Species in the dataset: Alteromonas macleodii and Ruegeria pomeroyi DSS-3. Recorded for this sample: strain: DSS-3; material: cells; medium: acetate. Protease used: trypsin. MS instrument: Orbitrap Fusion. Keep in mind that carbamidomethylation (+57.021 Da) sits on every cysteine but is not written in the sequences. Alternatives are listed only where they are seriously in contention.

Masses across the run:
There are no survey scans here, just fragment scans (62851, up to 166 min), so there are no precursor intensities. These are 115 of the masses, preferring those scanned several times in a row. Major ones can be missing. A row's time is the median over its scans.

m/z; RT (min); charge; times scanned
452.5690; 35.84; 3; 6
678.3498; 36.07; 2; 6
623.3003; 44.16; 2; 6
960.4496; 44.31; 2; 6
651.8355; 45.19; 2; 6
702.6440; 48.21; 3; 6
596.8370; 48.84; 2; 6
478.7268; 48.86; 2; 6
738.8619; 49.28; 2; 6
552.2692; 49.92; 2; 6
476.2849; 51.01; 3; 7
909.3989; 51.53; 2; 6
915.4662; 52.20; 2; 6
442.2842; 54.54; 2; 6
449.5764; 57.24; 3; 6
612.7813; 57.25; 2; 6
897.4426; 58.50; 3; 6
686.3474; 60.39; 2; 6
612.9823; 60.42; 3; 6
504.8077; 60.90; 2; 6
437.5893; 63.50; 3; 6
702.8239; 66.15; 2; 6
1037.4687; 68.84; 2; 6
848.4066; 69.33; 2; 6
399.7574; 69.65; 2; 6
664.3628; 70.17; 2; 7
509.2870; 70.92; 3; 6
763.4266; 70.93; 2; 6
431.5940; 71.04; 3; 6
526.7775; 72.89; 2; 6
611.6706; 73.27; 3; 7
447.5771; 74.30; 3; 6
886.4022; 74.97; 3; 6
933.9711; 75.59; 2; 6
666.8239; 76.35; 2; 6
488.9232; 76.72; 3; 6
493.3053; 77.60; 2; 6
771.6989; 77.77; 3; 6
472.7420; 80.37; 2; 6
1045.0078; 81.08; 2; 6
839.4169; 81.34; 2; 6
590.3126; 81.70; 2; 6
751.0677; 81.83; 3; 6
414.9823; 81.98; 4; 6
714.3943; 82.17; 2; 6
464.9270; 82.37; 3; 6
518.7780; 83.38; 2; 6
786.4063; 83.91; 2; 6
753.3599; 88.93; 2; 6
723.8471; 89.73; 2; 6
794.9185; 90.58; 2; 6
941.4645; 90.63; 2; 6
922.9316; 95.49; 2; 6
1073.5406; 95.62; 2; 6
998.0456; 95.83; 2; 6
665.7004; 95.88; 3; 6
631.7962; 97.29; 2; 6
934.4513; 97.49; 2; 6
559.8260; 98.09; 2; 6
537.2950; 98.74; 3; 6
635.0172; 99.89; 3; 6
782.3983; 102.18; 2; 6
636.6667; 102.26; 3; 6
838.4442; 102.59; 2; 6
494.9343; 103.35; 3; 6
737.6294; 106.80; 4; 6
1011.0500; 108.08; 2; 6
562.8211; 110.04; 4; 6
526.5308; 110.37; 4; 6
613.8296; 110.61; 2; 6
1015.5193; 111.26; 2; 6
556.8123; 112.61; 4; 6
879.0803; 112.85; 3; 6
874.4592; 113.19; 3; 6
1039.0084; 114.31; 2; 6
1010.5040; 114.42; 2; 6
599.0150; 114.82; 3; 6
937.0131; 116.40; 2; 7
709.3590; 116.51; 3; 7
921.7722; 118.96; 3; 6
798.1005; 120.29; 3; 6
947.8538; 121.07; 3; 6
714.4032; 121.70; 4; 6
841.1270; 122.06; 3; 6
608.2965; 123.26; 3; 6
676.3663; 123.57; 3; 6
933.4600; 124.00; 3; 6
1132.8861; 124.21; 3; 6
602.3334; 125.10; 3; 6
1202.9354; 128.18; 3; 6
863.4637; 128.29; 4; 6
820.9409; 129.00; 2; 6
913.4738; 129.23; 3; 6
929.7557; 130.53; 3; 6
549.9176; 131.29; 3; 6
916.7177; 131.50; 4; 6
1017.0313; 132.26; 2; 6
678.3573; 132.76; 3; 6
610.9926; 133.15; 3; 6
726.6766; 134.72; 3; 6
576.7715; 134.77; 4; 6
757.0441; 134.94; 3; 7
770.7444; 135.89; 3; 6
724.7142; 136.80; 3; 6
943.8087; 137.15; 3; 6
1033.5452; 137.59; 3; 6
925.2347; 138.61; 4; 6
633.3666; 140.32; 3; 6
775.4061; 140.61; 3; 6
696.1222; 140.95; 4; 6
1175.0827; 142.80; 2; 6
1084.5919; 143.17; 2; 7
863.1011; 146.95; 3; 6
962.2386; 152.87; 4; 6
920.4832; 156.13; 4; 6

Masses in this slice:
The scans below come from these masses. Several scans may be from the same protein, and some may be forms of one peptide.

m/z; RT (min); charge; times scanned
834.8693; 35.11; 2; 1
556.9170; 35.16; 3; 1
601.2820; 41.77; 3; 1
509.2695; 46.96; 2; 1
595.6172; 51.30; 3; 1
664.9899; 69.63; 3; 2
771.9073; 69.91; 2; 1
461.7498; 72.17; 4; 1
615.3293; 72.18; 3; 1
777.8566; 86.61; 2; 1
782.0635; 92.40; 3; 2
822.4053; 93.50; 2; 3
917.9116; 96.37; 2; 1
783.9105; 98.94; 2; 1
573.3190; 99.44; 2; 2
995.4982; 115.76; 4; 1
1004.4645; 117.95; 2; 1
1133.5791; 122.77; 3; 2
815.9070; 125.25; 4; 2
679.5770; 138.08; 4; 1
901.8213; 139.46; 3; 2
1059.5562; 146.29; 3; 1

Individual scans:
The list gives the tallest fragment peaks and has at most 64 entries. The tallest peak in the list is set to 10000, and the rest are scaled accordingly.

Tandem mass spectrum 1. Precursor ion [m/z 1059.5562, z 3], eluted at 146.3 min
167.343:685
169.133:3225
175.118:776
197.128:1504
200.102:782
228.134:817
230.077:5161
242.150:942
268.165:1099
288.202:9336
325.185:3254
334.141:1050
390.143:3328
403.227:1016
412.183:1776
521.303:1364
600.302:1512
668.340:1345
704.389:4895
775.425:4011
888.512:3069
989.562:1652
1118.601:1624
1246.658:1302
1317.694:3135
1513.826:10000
Candidate: STYPVQLTEAGQQFLPVAQETIASLTDIR (90%)
Source protein: Transcriptional regulator, LysR family (SPOA0281, Q5LKU8)
Peak annotations: y14+ at 1513.83; y2+ at 288.20; y6+ at 704.39; y7+ at 775.43; internal-PVQ at 325.19; internal-PV-CO at 169.13; y12+ at 1317.69; y8+ at 888.51; y9+ at 989.56; y10+ at 1118.60; internal-PV at 197.13; y11+ at 1246.66; internal-PVA at 268.17; b3-H2O+ at 334.14; y3+ at 403.23; internal-QL at 242.15; internal-VQ at 228.13; internal-AQ at 200.10; y1+ at 175.12

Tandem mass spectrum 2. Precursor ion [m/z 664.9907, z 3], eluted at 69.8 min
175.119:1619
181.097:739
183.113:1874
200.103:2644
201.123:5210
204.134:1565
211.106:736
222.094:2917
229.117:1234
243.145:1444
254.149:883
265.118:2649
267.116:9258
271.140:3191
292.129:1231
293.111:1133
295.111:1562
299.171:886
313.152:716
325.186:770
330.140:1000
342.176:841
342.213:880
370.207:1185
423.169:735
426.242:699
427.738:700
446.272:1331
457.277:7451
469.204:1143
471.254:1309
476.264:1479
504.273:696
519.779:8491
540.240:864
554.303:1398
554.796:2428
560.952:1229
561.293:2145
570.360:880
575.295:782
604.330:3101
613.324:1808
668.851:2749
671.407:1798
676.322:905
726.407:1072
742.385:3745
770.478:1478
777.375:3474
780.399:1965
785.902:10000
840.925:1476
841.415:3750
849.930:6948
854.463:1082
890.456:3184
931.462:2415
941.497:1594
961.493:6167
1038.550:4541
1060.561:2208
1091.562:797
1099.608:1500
Candidate: MYQSFEVTARPEQGPPR (99%)
Source protein: Metallopeptidase, family M24 (SPO2857, Q5LPJ1)
Peak annotations: y14++ at 785.90; a2+ at 267.12; y15++ at 849.93; internal-VT at 201.12; y15-NH3++ at 841.42; y13++ at 742.39; y11++ at 604.33; y12++ at 668.85; y10++ at 554.80; y16++ at 931.46; y7+ at 780.40; internal-VT-H2O at 183.11; y1+ at 175.12; b2+ at 295.11; y15-H2O++ at 840.93; y5+ at 554.30; internal-YQ at 292.13; y6++ at 342.18; y10-NH3+ at 1091.56; b3+ at 423.17; y4+ at 426.24; y9++ at 504.27
Probably co-isolated: EVSGGGAVTLPGVGK, charge 2, m/z 664.36; its peaks: y2+ at 204.13; b2+ at 229.12; y5+ at 457.28; y6+ at 570.36; y7+ at 671.41; y8+ at 770.48; y13+ at 1099.61

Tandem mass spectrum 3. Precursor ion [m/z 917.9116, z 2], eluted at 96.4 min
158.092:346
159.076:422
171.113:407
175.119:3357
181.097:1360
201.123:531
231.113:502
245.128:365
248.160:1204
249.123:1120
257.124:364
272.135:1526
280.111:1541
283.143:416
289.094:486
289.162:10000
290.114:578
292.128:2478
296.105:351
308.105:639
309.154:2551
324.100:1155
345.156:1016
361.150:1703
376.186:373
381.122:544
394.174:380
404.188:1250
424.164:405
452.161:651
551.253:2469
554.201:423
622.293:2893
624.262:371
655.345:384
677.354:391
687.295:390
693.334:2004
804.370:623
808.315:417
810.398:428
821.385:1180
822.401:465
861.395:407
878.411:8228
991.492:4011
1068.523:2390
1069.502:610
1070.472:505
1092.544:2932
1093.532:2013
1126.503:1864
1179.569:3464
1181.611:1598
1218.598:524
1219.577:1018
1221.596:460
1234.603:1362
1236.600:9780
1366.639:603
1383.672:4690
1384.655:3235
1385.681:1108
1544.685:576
Candidate: AGYCFGSTLGQAAFDNR (99%)
Source protein: YARHG domain-containing protein (SPO3001, Q5LP49)
Peak annotations: y2+ at 289.16; y12+ at 1236.60; y8+ at 878.41; y13+ at 1383.67; y9+ at 991.49; y11+ at 1179.57; y1+ at 175.12; y10+ at 1092.54; y5+ at 622.29; b3+ at 292.13; y4+ at 551.25; y6+ at 693.33; internal-CF-CO at 280.11; y2-NH3+ at 272.14; y3+ at 404.19; y7+ at 821.39; internal-YC at 324.10; y12-NH3+ at 1219.58; b4+ at 452.16; internal-CF at 308.11; y7-NH3+ at 804.37; y13-NH3+ at 1366.64; internal-GYC at 381.12; y12-H2O+ at 1218.60; internal-LG at 171.11; y8-NH3+ at 861.40; a4+ at 424.16; internal-GQA at 257.12; internal-YC-CO at 296.11; y1-NH3+ at 158.09

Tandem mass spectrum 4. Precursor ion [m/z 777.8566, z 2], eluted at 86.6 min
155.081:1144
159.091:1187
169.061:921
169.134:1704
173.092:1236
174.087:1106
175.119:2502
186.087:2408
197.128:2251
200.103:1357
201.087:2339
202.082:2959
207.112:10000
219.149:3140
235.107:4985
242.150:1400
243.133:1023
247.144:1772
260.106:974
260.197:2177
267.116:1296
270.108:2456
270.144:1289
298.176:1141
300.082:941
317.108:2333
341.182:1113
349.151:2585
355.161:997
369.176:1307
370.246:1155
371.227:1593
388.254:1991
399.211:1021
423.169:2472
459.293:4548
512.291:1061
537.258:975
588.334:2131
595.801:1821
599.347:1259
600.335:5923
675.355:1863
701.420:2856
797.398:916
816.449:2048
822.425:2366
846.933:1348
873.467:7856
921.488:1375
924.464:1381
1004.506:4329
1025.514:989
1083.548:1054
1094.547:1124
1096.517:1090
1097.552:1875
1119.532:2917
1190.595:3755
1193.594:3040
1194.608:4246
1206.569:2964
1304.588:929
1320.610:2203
Candidate: YANSDMGDLEAQLK (99%)
Source protein: 2-amino-3-ketobutyrate coenzyme A ligase (kbl, Q5LN52)
Peak annotations: a2+ at 207.11; y8+ at 873.47; b2+ at 235.11; y4+ at 459.29; y9+ at 1004.51; y11+ at 1206.57; y10+ at 1119.53; y6+ at 701.42; b3+ at 349.15; internal-NSD at 317.11; y12+ at 1320.61; y2+ at 260.20; y5+ at 588.33; y7+ at 816.45; y3+ at 388.25; y3-NH3+ at 371.23; y3-H2O+ at 370.25

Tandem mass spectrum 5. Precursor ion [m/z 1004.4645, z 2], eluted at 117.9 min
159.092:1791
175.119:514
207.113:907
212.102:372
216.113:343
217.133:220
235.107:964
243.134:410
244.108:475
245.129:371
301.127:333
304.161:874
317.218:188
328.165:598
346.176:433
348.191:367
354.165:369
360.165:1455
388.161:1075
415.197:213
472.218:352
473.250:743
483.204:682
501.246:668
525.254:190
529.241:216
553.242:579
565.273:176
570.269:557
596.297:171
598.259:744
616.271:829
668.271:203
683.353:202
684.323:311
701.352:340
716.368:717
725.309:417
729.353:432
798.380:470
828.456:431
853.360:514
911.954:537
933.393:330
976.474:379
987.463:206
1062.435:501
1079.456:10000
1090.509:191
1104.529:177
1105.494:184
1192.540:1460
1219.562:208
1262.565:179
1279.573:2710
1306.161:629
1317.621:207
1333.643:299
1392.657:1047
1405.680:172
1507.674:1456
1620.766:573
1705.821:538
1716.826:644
Candidate: SGGWLDLSIPEQCRDFAG (99%)
Source protein: YARHG domain-containing protein (SPO3001, Q5LP49)
Peak annotations: y9+ at 1079.46; y11+ at 1279.57; Imm-W at 159.09; y10+ at 1192.54; y13+ at 1507.67; a4+ at 360.17; b4+ at 388.16; y12+ at 1392.66; b6+ at 616.27; b6-H2O+ at 598.26; a5+ at 473.25; b5+ at 501.25; y14+ at 1620.77; y7+ at 853.36; y9-NH3+ at 1062.44; internal-GW at 244.11; b8-H2O+ at 798.38; b7+ at 729.35; y6+ at 725.31; internal-GWLD at 472.22; internal-GW-CO at 216.11; internal-GGW at 301.13; internal-WLD at 415.20; y5+ at 565.27
Probably co-isolated: SFLAGNTGAQAGGWFSKEINGPEDFNGLK, charge 3, m/z 1004.82; its peaks: b2+ at 235.11; y3+ at 317.22; b3+ at 348.19; y9+ at 976.47; y10+ at 1090.51

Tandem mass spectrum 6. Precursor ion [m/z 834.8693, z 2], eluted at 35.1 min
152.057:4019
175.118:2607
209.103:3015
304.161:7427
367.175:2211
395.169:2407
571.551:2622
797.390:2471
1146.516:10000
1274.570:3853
Candidate: ADAHQGEYVAAHDER (90%)
Source protein: Metallopeptidase, family M24 (SPO2857, Q5LPJ1)
Peak annotations: y10+ at 1146.52; y2+ at 304.16; y11+ at 1274.57; internal-AH at 209.10; y1+ at 175.12; y7+ at 797.39; b4+ at 395.17; a4+ at 367.18

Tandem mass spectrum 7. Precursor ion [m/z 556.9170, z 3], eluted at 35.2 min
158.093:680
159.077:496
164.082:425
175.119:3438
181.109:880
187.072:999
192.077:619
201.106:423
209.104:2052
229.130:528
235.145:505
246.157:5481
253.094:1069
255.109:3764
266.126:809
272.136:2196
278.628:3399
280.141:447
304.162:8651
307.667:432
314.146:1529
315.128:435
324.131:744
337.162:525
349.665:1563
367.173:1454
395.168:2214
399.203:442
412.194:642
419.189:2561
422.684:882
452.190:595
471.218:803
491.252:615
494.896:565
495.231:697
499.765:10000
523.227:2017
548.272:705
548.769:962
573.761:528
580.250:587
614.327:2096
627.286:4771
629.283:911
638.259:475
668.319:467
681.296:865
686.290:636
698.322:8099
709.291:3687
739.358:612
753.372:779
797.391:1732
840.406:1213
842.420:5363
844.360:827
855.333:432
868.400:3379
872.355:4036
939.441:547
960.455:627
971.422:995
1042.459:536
The same neutral mass as scan 6, at another charge and at about the same time. Recurring here: scan 6's b4+, y1+, y2+ and y7+.
Candidate: ADAHQGEYVAAHDER (99%)
Source protein: Metallopeptidase, family M24 (SPO2857, Q5LPJ1)
Peak annotations: y2+ at 304.16; y6+ at 698.32; y5+ at 627.29; b8+ at 872.36; b7+ at 709.29; y1+ at 175.12; y4++ at 278.63; y3+ at 419.19; b4+ at 395.17; internal-AH at 209.10; b5+ at 523.23; y7+ at 797.39; y6++ at 349.67; y5++ at 314.15; a4+ at 367.17; internal-HD at 253.09; b2+ at 187.07; b9+ at 971.42; y11-NH3++ at 629.28; internal-AH-CO at 181.11; y6-NH3+ at 681.30; a8+ at 844.36; internal-HQ at 266.13; y12+++ at 471.22; internal-DAH at 324.13; a5+ at 495.23; y1-NH3+ at 158.09; y8+ at 960.46; internal-DAHQ at 452.19; b6+ at 580.25; y13+++ at 494.90; b10+ at 1042.46; y10++ at 573.76; internal-AHQ at 337.16; a2+ at 159.08; internal-AAH at 280.14; y7++ at 399.20; internal-QGE at 315.13; b8-NH3+ at 855.33
Probably co-isolated: DRPMPAAEAR, charge 2, m/z 557.28; its peaks: y2+ at 246.16; b2+ at 272.14; y6+ at 614.33; b6+ at 668.32; b7+ at 739.36; y8+ at 842.42; b8+ at 868.40; b9+ at 939.44

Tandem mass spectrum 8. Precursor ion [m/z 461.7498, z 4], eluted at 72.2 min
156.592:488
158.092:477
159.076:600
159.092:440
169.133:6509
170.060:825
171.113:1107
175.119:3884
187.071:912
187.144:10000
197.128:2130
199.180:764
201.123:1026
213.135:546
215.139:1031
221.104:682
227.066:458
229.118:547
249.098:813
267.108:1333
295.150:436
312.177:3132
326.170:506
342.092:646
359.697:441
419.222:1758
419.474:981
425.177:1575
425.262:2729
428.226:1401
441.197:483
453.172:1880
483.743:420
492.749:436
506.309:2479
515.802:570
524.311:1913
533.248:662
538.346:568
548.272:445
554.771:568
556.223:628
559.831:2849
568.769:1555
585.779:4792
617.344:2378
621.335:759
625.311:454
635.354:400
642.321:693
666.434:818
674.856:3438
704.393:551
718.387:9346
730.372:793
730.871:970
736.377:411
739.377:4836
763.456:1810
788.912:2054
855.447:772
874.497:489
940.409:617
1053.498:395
Candidate: GLPVEDDAQRPGALLHR (99%)
Source protein: Metal-binding protein (SPO2861, Q5LPI7)
Peak annotations: y13++ at 739.38; y1+ at 175.12; y12++ at 674.86; y2+ at 312.18; y10++ at 559.83; y3+ at 425.26; y11++ at 617.34; y14++ at 788.91; y9++ at 524.31; y7+ at 763.46; y15++++ at 419.22; b2+ at 171.11; y15++++ isotope at 419.47; y13-NH3++ at 730.87; y13-H2O++ at 730.37; internal-PVEDD at 556.22; y9-NH3++ at 515.80; y4+ at 538.35; y3++ at 213.14; internal-PVE at 326.17; y2++ at 156.59; internal-PVED at 441.20; y1-NH3+ at 158.09; y2-NH3+ at 295.15
Probably co-isolated: TLGEEHPDFAIR, charge 3, m/z 462.23; its peaks: b2+ at 215.14; y4+ at 506.31; y5+ at 621.34; y6+ at 718.39; y7+ at 855.45

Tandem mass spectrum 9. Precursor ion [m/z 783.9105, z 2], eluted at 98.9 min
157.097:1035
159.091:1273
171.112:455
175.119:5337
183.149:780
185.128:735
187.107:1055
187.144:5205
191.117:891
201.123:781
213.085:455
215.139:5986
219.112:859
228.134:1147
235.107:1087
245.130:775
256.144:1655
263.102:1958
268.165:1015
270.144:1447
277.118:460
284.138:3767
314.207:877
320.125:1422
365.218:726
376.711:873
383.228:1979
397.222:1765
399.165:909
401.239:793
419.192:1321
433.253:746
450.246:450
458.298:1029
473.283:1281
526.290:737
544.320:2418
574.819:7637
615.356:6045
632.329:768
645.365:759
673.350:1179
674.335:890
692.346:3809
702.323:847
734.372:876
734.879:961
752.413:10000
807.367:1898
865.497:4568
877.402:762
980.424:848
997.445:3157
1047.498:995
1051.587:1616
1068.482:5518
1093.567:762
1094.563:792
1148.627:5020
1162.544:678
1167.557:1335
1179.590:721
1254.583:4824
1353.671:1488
Candidate: VGFDPWLHAAGQIR (99%)
Source protein: Metallopeptidase, family M24 (SPO2857, Q5LPJ1)
Peak annotations: y7+ at 752.41; y10++ at 574.82; y6+ at 615.36; y1+ at 175.12; y10+ at 1148.63; y8+ at 865.50; internal-PW at 284.14; y5+ at 544.32; internal-FD at 263.10; internal-PWL at 397.22; internal-PW-CO at 256.14; y9+ at 1051.59; internal-GFD at 320.13; b4+ at 419.19; y4+ at 473.28; Imm-W at 159.09; internal-FD-CO at 235.11; b2+ at 157.10; y13++ isotope at 734.88; internal-DPW at 399.17; y13++ at 734.37; y7++ at 376.71; b6+ at 702.32; y11++ at 632.33; y8++ at 433.25; y9++ at 526.29; internal-DP at 213.09

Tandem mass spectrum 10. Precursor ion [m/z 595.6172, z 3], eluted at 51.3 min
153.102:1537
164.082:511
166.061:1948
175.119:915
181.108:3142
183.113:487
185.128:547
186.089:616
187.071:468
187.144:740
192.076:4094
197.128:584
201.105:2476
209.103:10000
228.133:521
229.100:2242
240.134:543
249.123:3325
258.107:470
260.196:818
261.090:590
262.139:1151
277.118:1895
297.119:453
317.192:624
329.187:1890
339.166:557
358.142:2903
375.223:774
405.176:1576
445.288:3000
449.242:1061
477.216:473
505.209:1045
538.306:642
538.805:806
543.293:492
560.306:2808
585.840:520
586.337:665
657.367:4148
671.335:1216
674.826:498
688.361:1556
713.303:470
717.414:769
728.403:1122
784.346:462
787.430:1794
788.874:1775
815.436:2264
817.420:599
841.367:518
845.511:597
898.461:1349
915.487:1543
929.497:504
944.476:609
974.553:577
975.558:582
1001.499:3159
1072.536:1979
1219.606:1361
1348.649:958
Candidate: AHPMEFAGESAPDKAAR (99%)
Source protein: Metallopeptidase, family M24 (SPO2857, Q5LPJ1)
Peak annotations: b2+ at 209.10; y6+ at 657.37; y10+ at 1001.50; a2+ at 181.11; y4+ at 445.29; internal-PME at 358.14; internal-PM-CO at 201.11; y8+ at 815.44; internal-PM at 229.10; y11+ at 1072.54; y6++ at 329.19; y15++ at 788.87; y12+ at 1219.61; y7+ at 728.40; internal-PMEF at 505.21; y13+ at 1348.65; y1+ at 175.12; y3+ at 317.19; y9+ at 944.48; internal-ME at 261.09; b8+ at 841.37; y13++ at 674.83; y5-NH3+ at 543.29; b6+ at 713.30; internal-AGE at 258.11; internal-GE at 187.07; b7+ at 784.35
Probably co-isolated: FEQVQGQIDK, charge 2, m/z 596.30; its peaks: y2+ at 262.14; b2+ at 277.12; y3+ at 375.22; b3+ at 405.18; y5+ at 560.31; y6+ at 688.36; y7+ at 787.43; y8+ at 915.49

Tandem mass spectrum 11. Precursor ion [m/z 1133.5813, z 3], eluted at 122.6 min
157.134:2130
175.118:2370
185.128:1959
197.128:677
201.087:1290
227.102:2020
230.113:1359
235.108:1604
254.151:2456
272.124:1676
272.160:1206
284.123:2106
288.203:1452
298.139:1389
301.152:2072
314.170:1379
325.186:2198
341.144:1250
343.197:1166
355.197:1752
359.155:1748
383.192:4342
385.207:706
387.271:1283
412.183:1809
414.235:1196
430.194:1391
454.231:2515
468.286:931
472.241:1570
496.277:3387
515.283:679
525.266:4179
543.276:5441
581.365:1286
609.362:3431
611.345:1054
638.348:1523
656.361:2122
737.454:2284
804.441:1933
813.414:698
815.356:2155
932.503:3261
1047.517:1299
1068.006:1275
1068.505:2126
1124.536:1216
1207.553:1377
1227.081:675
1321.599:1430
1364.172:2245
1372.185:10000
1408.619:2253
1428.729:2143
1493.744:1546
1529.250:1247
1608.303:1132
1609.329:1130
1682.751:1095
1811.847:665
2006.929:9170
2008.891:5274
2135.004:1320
Candidate: ALSAAELPEGVILKPVECLSNCDQGCSIVLR (90%)
Source protein: Metal-binding protein (SPO2861, Q5LPI7)
Peak annotations: y24++ at 1372.19; b6+ at 543.28; internal-PEGV at 383.19; b6-H2O+ at 525.27; internal-PEGVIL at 609.36; internal-PEGVI at 496.28; y8+ at 932.50; b3-H2O+ at 254.15; y1+ at 175.12; y12+ at 1408.62; b4-H2O+ at 325.19; y25++ at 1428.73; a2+ at 157.13; y18++ isotope at 1068.51; b7+ at 656.36; internal-PEG at 284.12; internal-PE at 227.10; b2+ at 185.13; y7+ at 804.44; internal-SAAE at 359.16; internal-AAE at 272.12; b7-H2O+ at 638.35; y2+ at 288.20; y11+ at 1321.60; internal-AEL at 314.17; y10+ at 1207.55; internal-SAA at 230.11; y18+ at 2135.00; y9+ at 1047.52; internal-AE at 201.09; y3+ at 387.27; y18++ at 1068.01; b3+ at 272.16; b5+ at 414.24; b4+ at 343.20; internal-AAEL at 385.21; a6+ at 515.28; internal-PV at 197.13

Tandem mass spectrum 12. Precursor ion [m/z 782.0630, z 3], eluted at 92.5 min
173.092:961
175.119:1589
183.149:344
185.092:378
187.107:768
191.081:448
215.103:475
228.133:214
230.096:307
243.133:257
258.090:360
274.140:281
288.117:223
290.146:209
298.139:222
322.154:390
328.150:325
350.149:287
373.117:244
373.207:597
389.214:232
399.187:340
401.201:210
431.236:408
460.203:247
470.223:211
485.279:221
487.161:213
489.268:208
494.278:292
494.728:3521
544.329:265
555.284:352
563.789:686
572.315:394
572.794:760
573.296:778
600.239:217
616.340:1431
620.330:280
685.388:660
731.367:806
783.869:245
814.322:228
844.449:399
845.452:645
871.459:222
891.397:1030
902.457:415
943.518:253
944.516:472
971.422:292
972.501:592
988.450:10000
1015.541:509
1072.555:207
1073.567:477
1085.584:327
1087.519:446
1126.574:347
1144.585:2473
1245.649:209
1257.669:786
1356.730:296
Candidate: TATGELKGSGIELVPCDNLVDR (99%)
Source protein: Metallopeptidase, family M24 (SPO2857, Q5LPJ1)
Peak annotations: y8+ at 988.45; y8++ at 494.73; b12+ at 1144.59; y1+ at 175.12; y5+ at 616.34; y7+ at 891.40; b2+ at 173.09; y6+ at 731.37; b13+ at 1257.67; b12++ isotope at 573.30; internal-VD-CO at 187.11; b12++ at 572.79; b12-H2O++ at 563.79; b11+ at 1015.54; internal-VD at 215.10; y9+ at 1087.52; b10+ at 902.46; internal-PC at 258.09; b12-H2O+ at 1126.57; internal-PC-CO at 230.10; b14+ at 1356.73; y8-NH3+ at 971.42; b3+ at 274.14; b13-H2O++ at 620.33; internal-EL at 243.13; b5+ at 460.20; internal-PCD at 373.12; y3+ at 389.21; internal-TGE at 288.12; internal-NL at 228.13; internal-PCDN at 487.16; internal-TGEL at 401.20; y2+ at 290.15

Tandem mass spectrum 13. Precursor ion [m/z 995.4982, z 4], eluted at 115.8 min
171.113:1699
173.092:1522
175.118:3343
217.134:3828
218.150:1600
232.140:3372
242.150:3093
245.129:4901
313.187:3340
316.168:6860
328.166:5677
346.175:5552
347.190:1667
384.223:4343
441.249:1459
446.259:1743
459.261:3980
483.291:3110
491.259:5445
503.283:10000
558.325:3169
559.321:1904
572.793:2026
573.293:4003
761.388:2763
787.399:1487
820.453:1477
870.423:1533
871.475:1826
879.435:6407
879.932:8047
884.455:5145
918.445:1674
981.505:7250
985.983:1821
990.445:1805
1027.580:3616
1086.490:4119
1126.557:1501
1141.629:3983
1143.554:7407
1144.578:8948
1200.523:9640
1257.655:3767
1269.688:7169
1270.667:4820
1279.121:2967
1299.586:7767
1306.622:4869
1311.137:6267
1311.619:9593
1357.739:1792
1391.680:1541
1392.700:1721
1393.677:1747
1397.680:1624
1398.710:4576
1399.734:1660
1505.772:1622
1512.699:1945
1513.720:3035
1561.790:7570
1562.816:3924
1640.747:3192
Candidate: TATGELKGSGIELVPCDN[Deamidated]LVDRIWQDQPPPPM[Oxidation]EAVK with an M+1 precursor (35%); or TATGELKGSGIELVPCDNLVDRIWQDQPPPPM[Oxidation]EAVK with an M+2 precursor (30%); or TATGELKGSGIELVPCDNLVDRIWQDQ[Deamidated]PPPPM[Oxidation]EAVK with an M+1 precursor (10%); or TATGELKGSGIELVPCDNLVDRIWQ[Deamidated]DQPPPPM[Oxidation]EAVK with an M+1 precursor (10%)
A deamidated peptide is hard to tell from a heavier isotope of the unmodified one.
Source protein: Metallopeptidase, family M24 (SPO2857, Q5LPJ1)
Peak annotations for the first candidate: y22++ at 1311.62; b12+ at 1144.58; y9+ at 981.51; y9++ at 491.26; y8+ at 884.46; b6+ at 573.29; b13+ at 1257.66; b12++ at 572.79; y4+ at 446.26; b2+ at 173.09; b12-H2O+ at 1126.56; y7+ at 787.40; y8-CH4SO+ at 820.45

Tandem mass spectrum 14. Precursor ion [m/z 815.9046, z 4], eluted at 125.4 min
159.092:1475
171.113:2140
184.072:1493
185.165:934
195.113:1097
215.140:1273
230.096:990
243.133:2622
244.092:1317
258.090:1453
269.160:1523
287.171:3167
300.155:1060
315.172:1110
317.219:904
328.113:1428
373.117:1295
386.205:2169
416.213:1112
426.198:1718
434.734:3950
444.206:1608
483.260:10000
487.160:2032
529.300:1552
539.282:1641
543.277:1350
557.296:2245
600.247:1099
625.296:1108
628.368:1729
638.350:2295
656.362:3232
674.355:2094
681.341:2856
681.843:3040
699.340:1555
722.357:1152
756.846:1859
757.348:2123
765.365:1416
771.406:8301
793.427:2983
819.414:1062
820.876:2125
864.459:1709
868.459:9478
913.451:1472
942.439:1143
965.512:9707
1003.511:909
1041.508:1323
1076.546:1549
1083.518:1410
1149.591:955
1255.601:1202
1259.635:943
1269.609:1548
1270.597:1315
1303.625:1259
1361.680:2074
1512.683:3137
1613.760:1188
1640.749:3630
Candidate: GSGIELVPCDNLVDRIWQDQPPPPMEAVK (90%)
Source protein: Metallopeptidase, family M24 (SPO2857, Q5LPJ1)
Peak annotations: y9++ at 483.26; y9+ at 965.51; y8+ at 868.46; y7+ at 771.41; y8++ at 434.73; b7+ at 656.36; internal-IE at 243.13; b7-H2O+ at 638.35; b6+ at 557.30; y7++ at 386.21; internal-GI at 171.11; y6+ at 674.36; internal-PCDN at 487.16; a7+ at 628.37; b5-H2O+ at 426.20; b6-H2O+ at 539.28; b5+ at 444.21; a6+ at 529.30; y10-NH3+ at 1076.55; b3-H2O+ at 184.07; Imm-W at 159.09; b9+ at 913.45; internal-PC at 258.09; internal-QD at 244.09; internal-PCD at 373.12; internal-IE-CO at 215.14; b12+ at 1255.60; a5+ at 416.21; internal-PCDNL at 600.25; internal-PP at 195.11; internal-GIE at 300.16; internal-PC-CO at 230.10; y17++ at 1003.51; y3+ at 317.22

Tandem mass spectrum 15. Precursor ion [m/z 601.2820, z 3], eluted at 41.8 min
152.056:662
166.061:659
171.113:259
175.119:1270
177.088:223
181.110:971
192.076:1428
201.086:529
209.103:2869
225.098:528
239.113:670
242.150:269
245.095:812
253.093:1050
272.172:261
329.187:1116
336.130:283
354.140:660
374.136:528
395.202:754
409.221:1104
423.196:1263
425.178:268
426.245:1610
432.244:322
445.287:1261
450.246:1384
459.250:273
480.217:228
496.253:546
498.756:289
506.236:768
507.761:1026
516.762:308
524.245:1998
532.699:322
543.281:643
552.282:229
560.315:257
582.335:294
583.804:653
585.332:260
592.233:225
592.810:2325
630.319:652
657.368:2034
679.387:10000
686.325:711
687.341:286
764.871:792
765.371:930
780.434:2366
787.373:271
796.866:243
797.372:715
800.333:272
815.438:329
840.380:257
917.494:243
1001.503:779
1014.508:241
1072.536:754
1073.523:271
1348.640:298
Candidate: AHPM[Oxidation]EFAGESAPDKAAR with an M+1 precursor (99%)
Source protein: Metallopeptidase, family M24 (SPO2857, Q5LPJ1)
Peak annotations: b2+ at 209.10; y6+ at 657.37; y1+ at 175.12; y4+ at 445.29; y6++ at 329.19; a2+ at 181.11; y15-CH4SO++ isotope at 765.37; y15-CH4SO++ at 764.87; y10+ at 1001.50; y11+ at 1072.54; y15++ isotope at 797.37; y5-NH3+ at 543.28; internal-PM[Oxidation]E at 374.14; y8+ at 815.44; y13+ at 1348.64; b7+ at 800.33; y5+ at 560.32; y15++ at 796.87

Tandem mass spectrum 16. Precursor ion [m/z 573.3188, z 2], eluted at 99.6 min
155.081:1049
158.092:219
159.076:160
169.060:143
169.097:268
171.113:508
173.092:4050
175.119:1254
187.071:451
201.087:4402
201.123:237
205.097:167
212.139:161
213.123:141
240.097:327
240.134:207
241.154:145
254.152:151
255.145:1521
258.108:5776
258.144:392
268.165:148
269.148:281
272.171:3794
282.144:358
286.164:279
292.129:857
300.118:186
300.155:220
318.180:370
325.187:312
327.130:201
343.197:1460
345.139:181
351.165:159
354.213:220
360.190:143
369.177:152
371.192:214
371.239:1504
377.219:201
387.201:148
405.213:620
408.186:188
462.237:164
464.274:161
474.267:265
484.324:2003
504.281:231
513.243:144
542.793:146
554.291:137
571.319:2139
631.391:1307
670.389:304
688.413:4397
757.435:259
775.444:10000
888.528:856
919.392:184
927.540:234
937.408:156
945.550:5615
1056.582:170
Candidate: AEGLSGFLVPR (99%)
Source protein: Metallopeptidase, family M24 (SPO2857, Q5LPJ1)
Peak annotations: y7+ at 775.44; b3+ at 258.11; y9+ at 945.55; b2+ at 201.09; y6+ at 688.41; a2+ at 173.09; y2+ at 272.17; y4+ at 484.32; y2-NH3+ at 255.15; y3+ at 371.24; a4+ at 343.20; y5+ at 631.39; y1+ at 175.12; internal-SGF at 292.13; y8+ at 888.53; internal-LSGF at 405.21; internal-GL at 171.11; internal-EG at 187.07; internal-GLS at 258.14; internal-GFL at 318.18; internal-EGL-H2O at 282.14; b3-H2O+ at 240.10; y7-H2O+ at 757.44; internal-LS at 201.12; y9-H2O+ at 927.54; y3-NH3+ at 354.21; internal-EGL at 300.16; y1-NH3+ at 158.09; b4+ at 371.19; internal-GLS-H2O at 240.13; y10-H2O+ at 1056.58; internal-GF at 205.10; y9-H2O++ at 464.27; internal-EG-H2O at 169.06
Probably co-isolated: TGPGFAYDQIVPAVER, charge 3, m/z 573.96; its peaks: b2+ at 159.08; y4+ at 474.27; y5+ at 571.32; y6+ at 670.39; b9+ at 937.41

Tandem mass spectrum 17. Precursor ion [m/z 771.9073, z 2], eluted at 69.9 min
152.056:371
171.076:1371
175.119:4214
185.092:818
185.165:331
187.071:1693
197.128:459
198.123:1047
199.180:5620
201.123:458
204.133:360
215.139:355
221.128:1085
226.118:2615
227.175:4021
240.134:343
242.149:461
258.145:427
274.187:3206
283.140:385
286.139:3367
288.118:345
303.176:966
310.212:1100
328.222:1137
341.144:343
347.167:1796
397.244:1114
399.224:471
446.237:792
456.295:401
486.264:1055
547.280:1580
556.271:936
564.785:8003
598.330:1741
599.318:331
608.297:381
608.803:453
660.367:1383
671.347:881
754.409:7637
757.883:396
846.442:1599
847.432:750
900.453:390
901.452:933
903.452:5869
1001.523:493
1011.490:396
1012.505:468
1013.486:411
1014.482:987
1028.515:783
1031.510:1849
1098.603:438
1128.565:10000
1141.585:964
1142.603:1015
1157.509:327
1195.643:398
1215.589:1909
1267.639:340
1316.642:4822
Candidate: LITSPQGGEITVGDR (99%)
Source protein: 2-amino-3-ketobutyrate coenzyme A ligase (kbl, Q5LN52)
Peak annotations: y11+ at 1128.57; y11++ at 564.79; b8+ at 754.41; y9+ at 903.45; a2+ at 199.18; y13+ at 1316.64; y1+ at 175.12; b2+ at 227.18; internal-PQ at 226.12; y12+ at 1215.59; y10+ at 1031.51; y3+ at 347.17; y5+ at 547.28; y6+ at 660.37; b3+ at 328.22; b4-H2O+ at 397.24; b3-H2O+ at 310.21; internal-PQ-CO at 198.12; y10-NH3+ at 1014.48; y11-NH3++ at 556.27; internal-SP at 185.09; y4+ at 446.24; internal-IT-H2O at 197.13; internal-TV at 201.12; y12++ isotope at 608.80; internal-TVG at 258.15; internal-PQG at 283.14; y12++ at 608.30; internal-IT at 215.14; internal-TVG-H2O at 240.13
Probably co-isolated: DAVLLQQTGQPDVR, charge 2, m/z 770.41; its peaks: b2+ at 187.07; y2+ at 274.19; b3+ at 286.14; b4+ at 399.22; y4+ at 486.26; y6+ at 671.35; y8+ at 900.45; y9+ at 1028.52

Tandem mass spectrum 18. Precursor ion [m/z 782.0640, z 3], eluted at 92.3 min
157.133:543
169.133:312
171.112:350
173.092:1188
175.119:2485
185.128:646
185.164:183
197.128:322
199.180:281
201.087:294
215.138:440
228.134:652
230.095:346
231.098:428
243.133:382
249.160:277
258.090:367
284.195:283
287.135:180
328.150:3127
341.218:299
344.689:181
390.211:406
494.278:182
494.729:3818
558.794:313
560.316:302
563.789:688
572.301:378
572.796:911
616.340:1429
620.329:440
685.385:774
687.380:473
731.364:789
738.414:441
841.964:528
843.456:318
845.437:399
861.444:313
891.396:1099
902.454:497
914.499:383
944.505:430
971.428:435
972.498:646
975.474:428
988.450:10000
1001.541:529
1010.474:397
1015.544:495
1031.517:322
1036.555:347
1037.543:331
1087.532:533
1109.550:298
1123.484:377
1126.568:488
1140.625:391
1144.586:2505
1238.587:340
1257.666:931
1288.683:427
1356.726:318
The same precursor as scan 12 and at about the same time. Shared peaks include that scan's b13+, b14+, y1+, y5+, y6+, y7+, y8+ and y8++.
Candidate: TATGELKGSGIELVPCDNLVDR (99%)
Source protein: Metallopeptidase, family M24 (SPO2857, Q5LPJ1)
Peak annotations: y8+ at 988.45; y8++ at 494.73; b12+ at 1144.59; y1+ at 175.12; y5+ at 616.34; b2+ at 173.09; y7+ at 891.40; b13+ at 1257.67; b12++ at 572.80; y6+ at 731.36; b12-H2O++ at 563.79; internal-NL at 228.13; b10+ at 902.45; b11+ at 1015.54; b12-H2O+ at 1126.57; internal-EL-CO at 215.14; b13-H2O++ at 620.33; y8-NH3+ at 971.43; b9+ at 845.44; internal-EL at 243.13; internal-PC at 258.09; internal-GI at 171.11; internal-PC-CO at 230.10; internal-VP at 197.13; b14+ at 1356.73; internal-VP-CO at 169.13

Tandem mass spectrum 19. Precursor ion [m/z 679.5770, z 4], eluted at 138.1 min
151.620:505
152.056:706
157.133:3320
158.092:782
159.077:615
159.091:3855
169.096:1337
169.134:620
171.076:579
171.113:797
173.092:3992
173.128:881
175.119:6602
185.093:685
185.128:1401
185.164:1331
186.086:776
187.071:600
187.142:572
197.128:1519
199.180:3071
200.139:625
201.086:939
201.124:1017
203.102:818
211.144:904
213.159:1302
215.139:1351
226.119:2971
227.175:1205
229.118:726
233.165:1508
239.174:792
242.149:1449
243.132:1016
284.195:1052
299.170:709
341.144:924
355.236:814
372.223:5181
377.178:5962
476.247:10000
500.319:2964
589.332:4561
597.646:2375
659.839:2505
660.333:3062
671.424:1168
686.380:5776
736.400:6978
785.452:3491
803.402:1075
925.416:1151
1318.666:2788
Candidate: none found

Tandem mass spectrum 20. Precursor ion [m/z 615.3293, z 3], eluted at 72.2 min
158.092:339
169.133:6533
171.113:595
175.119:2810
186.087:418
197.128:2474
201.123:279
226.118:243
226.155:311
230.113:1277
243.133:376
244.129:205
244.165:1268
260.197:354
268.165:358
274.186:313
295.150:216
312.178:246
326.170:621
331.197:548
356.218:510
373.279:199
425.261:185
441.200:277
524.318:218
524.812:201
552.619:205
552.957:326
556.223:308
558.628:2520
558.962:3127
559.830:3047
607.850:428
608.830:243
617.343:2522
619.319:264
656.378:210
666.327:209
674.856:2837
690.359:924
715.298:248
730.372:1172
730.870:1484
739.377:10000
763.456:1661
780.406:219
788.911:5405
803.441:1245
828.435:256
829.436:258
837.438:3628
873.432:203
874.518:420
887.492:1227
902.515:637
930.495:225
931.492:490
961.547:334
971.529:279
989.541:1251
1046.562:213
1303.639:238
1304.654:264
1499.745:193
Same neutral mass as scan 8, at another charge and at about the same time. The peaks in common include that scan's y2+, y3+, y7+, y10++, y11++, y12++, y13++ and y14++.
Candidate: GLPVEDDAQRPGALLHR (99%)
Source protein: Metal-binding protein (SPO2861, Q5LPI7)
Peak annotations: y13++ at 739.38; internal-PV-CO at 169.13; y14++ at 788.91; y15++ at 837.44; y15+++ isotope at 558.96; y10++ at 559.83; y12++ at 674.86; y1+ at 175.12; y11++ at 617.34; y15+++ at 558.63; internal-PV at 197.13; y7+ at 763.46; y13-NH3++ at 730.87; y13-H2O++ at 730.37; internal-PVE at 326.17; b2+ at 171.11; b3+ at 268.17; y1-NH3+ at 158.09; internal-PVEDD at 556.22; internal-PVED at 441.20; y15-H2O++ at 828.44; y2+ at 312.18; internal-PGA at 226.12; y11-NH3++ at 608.83; y14-NH3++ at 780.41; y2-NH3+ at 295.15; y3+ at 425.26

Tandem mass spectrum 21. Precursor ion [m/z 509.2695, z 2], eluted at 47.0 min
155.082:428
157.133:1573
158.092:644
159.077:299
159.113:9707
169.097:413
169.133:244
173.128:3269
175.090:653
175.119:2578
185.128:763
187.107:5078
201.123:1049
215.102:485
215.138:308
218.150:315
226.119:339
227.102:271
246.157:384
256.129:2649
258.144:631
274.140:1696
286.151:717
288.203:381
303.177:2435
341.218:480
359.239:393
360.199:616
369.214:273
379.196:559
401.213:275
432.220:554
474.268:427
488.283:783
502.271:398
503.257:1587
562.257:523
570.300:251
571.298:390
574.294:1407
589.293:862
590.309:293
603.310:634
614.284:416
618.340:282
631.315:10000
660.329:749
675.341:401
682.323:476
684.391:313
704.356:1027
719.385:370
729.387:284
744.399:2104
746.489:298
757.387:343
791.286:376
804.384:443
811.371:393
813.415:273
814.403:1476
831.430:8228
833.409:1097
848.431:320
Candidate: SVSLGAAEQR (99%)
Source protein: YARHG domain-containing protein (SPO3001, Q5LP49)
Peak annotations: y6+ at 631.32; a2+ at 159.11; y8+ at 831.43; b2+ at 187.11; internal-SL-CO at 173.13; b3-H2O+ at 256.13; y1+ at 175.12; y2+ at 303.18; y7+ at 744.40; b3+ at 274.14; y4+ at 503.26; y8-NH3+ at 814.40; y5+ at 574.29; internal-SL at 201.12; y2-NH3+ at 286.15; y1-NH3+ at 158.09; internal-SLG at 258.14; y3+ at 432.22; y6-NH3+ at 614.28; b2-H2O+ at 169.10; y8-H2O+ at 813.42; b4-H2O+ at 369.21
Probably co-isolated: AMGPADEVAR, charge 2, m/z 508.75; its peaks: y2+ at 246.16; y4+ at 474.27; y5+ at 589.29; y6+ at 660.33; y7+ at 757.39

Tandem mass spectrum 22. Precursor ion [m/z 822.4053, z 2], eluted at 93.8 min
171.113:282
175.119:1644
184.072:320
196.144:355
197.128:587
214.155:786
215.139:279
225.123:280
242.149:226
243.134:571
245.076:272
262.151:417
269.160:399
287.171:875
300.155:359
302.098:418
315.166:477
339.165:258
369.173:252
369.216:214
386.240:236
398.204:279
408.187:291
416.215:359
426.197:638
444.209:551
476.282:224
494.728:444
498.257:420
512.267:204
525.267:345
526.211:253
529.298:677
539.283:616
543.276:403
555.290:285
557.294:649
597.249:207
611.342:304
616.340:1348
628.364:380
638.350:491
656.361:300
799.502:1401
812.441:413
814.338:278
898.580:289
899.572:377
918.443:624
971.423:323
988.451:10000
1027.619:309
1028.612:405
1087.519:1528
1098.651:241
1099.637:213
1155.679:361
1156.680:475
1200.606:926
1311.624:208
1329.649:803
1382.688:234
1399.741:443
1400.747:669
Against scan 12, the neutral mass is about 700.37 Da lighter. Recurring here: that scan's y1+, y5+, y8+, y8++ and y9+. Moved by the same mass: that scan's b11+ to 315.17 (b4+ here), b12+ to 444.21 (b5+ here), b13+ to 557.29 (b6+ here), b14+ to 656.36 (b7+ here).
Candidate: GSGIELVPCDNLVDR (90%)
Source protein: Metallopeptidase, family M24 (SPO2857, Q5LPJ1)
Peak annotations: y8+ at 988.45; y1+ at 175.12; y9+ at 1087.52; y5+ at 616.34; y10+ at 1200.61; a4+ at 287.17; y11+ at 1329.65; a6+ at 529.30; b6+ at 557.29; b5-H2O+ at 426.20; b6-H2O+ at 539.28; internal-VP at 197.13; internal-IE at 243.13; b5+ at 444.21; b7-H2O+ at 638.35; b4+ at 315.17; y8++ at 494.73; a7+ at 628.36; internal-GIE at 300.16; a5+ at 416.22; y8-NH3+ at 971.42; b3-H2O+ at 184.07; b7+ at 656.36; internal-GI at 171.11; internal-IE-H2O at 225.12; internal-IE-CO at 215.14; y11-H2O+ at 1311.62
Probably co-isolated: QIDEGAEVPLITTVR, charge 2, m/z 820.95; its peaks: b2+ at 242.15; y4+ at 476.28; y7+ at 799.50; y9+ at 1027.62; y10+ at 1098.65; y11+ at 1155.68; y13+ at 1399.74

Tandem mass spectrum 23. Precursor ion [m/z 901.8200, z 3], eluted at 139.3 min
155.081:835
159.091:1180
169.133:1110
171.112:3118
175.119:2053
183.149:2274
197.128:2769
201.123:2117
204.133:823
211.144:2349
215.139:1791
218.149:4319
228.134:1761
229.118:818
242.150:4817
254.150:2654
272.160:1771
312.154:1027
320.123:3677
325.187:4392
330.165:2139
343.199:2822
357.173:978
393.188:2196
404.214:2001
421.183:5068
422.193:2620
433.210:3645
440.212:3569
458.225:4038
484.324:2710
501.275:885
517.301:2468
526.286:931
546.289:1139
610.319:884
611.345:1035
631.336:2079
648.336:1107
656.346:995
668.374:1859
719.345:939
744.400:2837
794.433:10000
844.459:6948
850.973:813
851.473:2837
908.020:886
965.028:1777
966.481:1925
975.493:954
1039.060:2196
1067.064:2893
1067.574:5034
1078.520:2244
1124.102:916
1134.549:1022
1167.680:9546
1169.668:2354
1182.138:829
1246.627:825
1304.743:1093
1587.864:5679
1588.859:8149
Candidate: AGLTDLGFDLLPGEHPIIPVMLGEAK (99%)
Source protein: 2-amino-3-ketobutyrate coenzyme A ligase (kbl, Q5LN52)
Peak annotations: y15++ at 794.43; y11+ at 1167.68; y15+ isotope at 1588.86; y8+ at 844.46; y15+ at 1587.86; internal-PGEH at 421.18; y20++ isotope at 1067.57; b3+ at 242.15; b4-H2O+ at 325.19; y2+ at 218.15; b5+ at 458.23; internal-GFD at 320.12; internal-DLGF at 433.21; b5-H2O+ at 440.21; internal-GL at 171.11; y20++ at 1067.06; b4+ at 343.20; internal-PV at 197.13; internal-GLT-H2O at 254.15; y5+ at 517.30; internal-LP at 211.14; internal-LP-CO at 183.15; y3-NH3+ at 330.17; y2-NH3+ at 201.12; y4+ at 404.21; internal-LT at 215.14; y18++ at 965.03; internal-GLT at 272.16; internal-PV-CO at 169.13; y6+ at 648.34; y12+ at 1304.74; b7-H2O+ at 610.32; internal-PG at 155.08; internal-DL at 229.12; y16++ at 850.97

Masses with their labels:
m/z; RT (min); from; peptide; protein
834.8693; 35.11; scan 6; ADAHQGEYVAAHDER; Metallopeptidase, family M24 (Q5LPJ1)
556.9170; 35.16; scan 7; ADAHQGEYVAAHDER; Metallopeptidase, family M24 (Q5LPJ1)
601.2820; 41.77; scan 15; AHPM[Oxidation]EFAGESAPDKAAR with an M+1 precursor; Metallopeptidase, family M24 (Q5LPJ1)
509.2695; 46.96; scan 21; SVSLGAAEQR; YARHG domain-containing protein (Q5LP49)
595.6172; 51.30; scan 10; AHPMEFAGESAPDKAAR; Metallopeptidase, family M24 (Q5LPJ1)
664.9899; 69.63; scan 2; MYQSFEVTARPEQGPPR; Metallopeptidase, family M24 (Q5LPJ1)
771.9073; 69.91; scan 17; LITSPQGGEITVGDR; kbl
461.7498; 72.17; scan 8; GLPVEDDAQRPGALLHR; Metal-binding protein (Q5LPI7)
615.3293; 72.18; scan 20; GLPVEDDAQRPGALLHR; Metal-binding protein (Q5LPI7)
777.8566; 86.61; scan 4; YANSDMGDLEAQLK; kbl
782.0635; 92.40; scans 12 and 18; TATGELKGSGIELVPCDNLVDR; Metallopeptidase, family M24 (Q5LPJ1)
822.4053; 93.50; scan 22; GSGIELVPCDNLVDR; Metallopeptidase, family M24 (Q5LPJ1)
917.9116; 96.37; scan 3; AGYCFGSTLGQAAFDNR; YARHG domain-containing protein (Q5LP49)
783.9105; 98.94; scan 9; VGFDPWLHAAGQIR; Metallopeptidase, family M24 (Q5LPJ1)
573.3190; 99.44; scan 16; AEGLSGFLVPR; Metallopeptidase, family M24 (Q5LPJ1)
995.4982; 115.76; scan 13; TATGELKGSGIELVPCDN[Deamidated]LVDRIWQDQPPPPM[Oxidation]EAVK with an M+1 precursor (uncertain); Metallopeptidase, family M24 (Q5LPJ1)
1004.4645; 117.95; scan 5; SGGWLDLSIPEQCRDFAG; YARHG domain-containing protein (Q5LP49)
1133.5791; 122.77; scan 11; ALSAAELPEGVILKPVECLSNCDQGCSIVLR; Metal-binding protein (Q5LPI7)
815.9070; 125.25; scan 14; GSGIELVPCDNLVDRIWQDQPPPPMEAVK; Metallopeptidase, family M24 (Q5LPJ1)
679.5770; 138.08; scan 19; unknown; -
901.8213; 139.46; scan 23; AGLTDLGFDLLPGEHPIIPVMLGEAK; kbl
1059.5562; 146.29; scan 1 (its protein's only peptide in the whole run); STYPVQLTEAGQQFLPVAQETIASLTDIR; Transcriptional regulator, LysR family (Q5LKU8) (rests on one peptide)

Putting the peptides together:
- Scans 2, 6, 7, 9, 10, 12, 13, 14, 15, 16, 18 and 22: 9 peptides of Metallopeptidase, family M24 (SPO2857, Q5LPJ1). These scans cover residues 1-17, 27-52 and 117-183 of its 596 residues.
- Scans 3, 5 and 21: 3 peptides of YARHG domain-containing protein (SPO3001, Q5LP49). These scans cover residues 36-52, 58-67 and 168-185 of its 185 residues.
- Scans 4, 17 and 23: 3 peptides of 2-amino-3-ketobutyrate coenzyme A ligase (kbl, Q5LN52). These scans cover residues 27-41, 152-165 and 308-333 of its 394 residues.
- Scans 8, 11 and 20: 2 peptides of Metal-binding protein (SPO2861, Q5LPI7). These scans cover residues 26-73 of its 132 residues.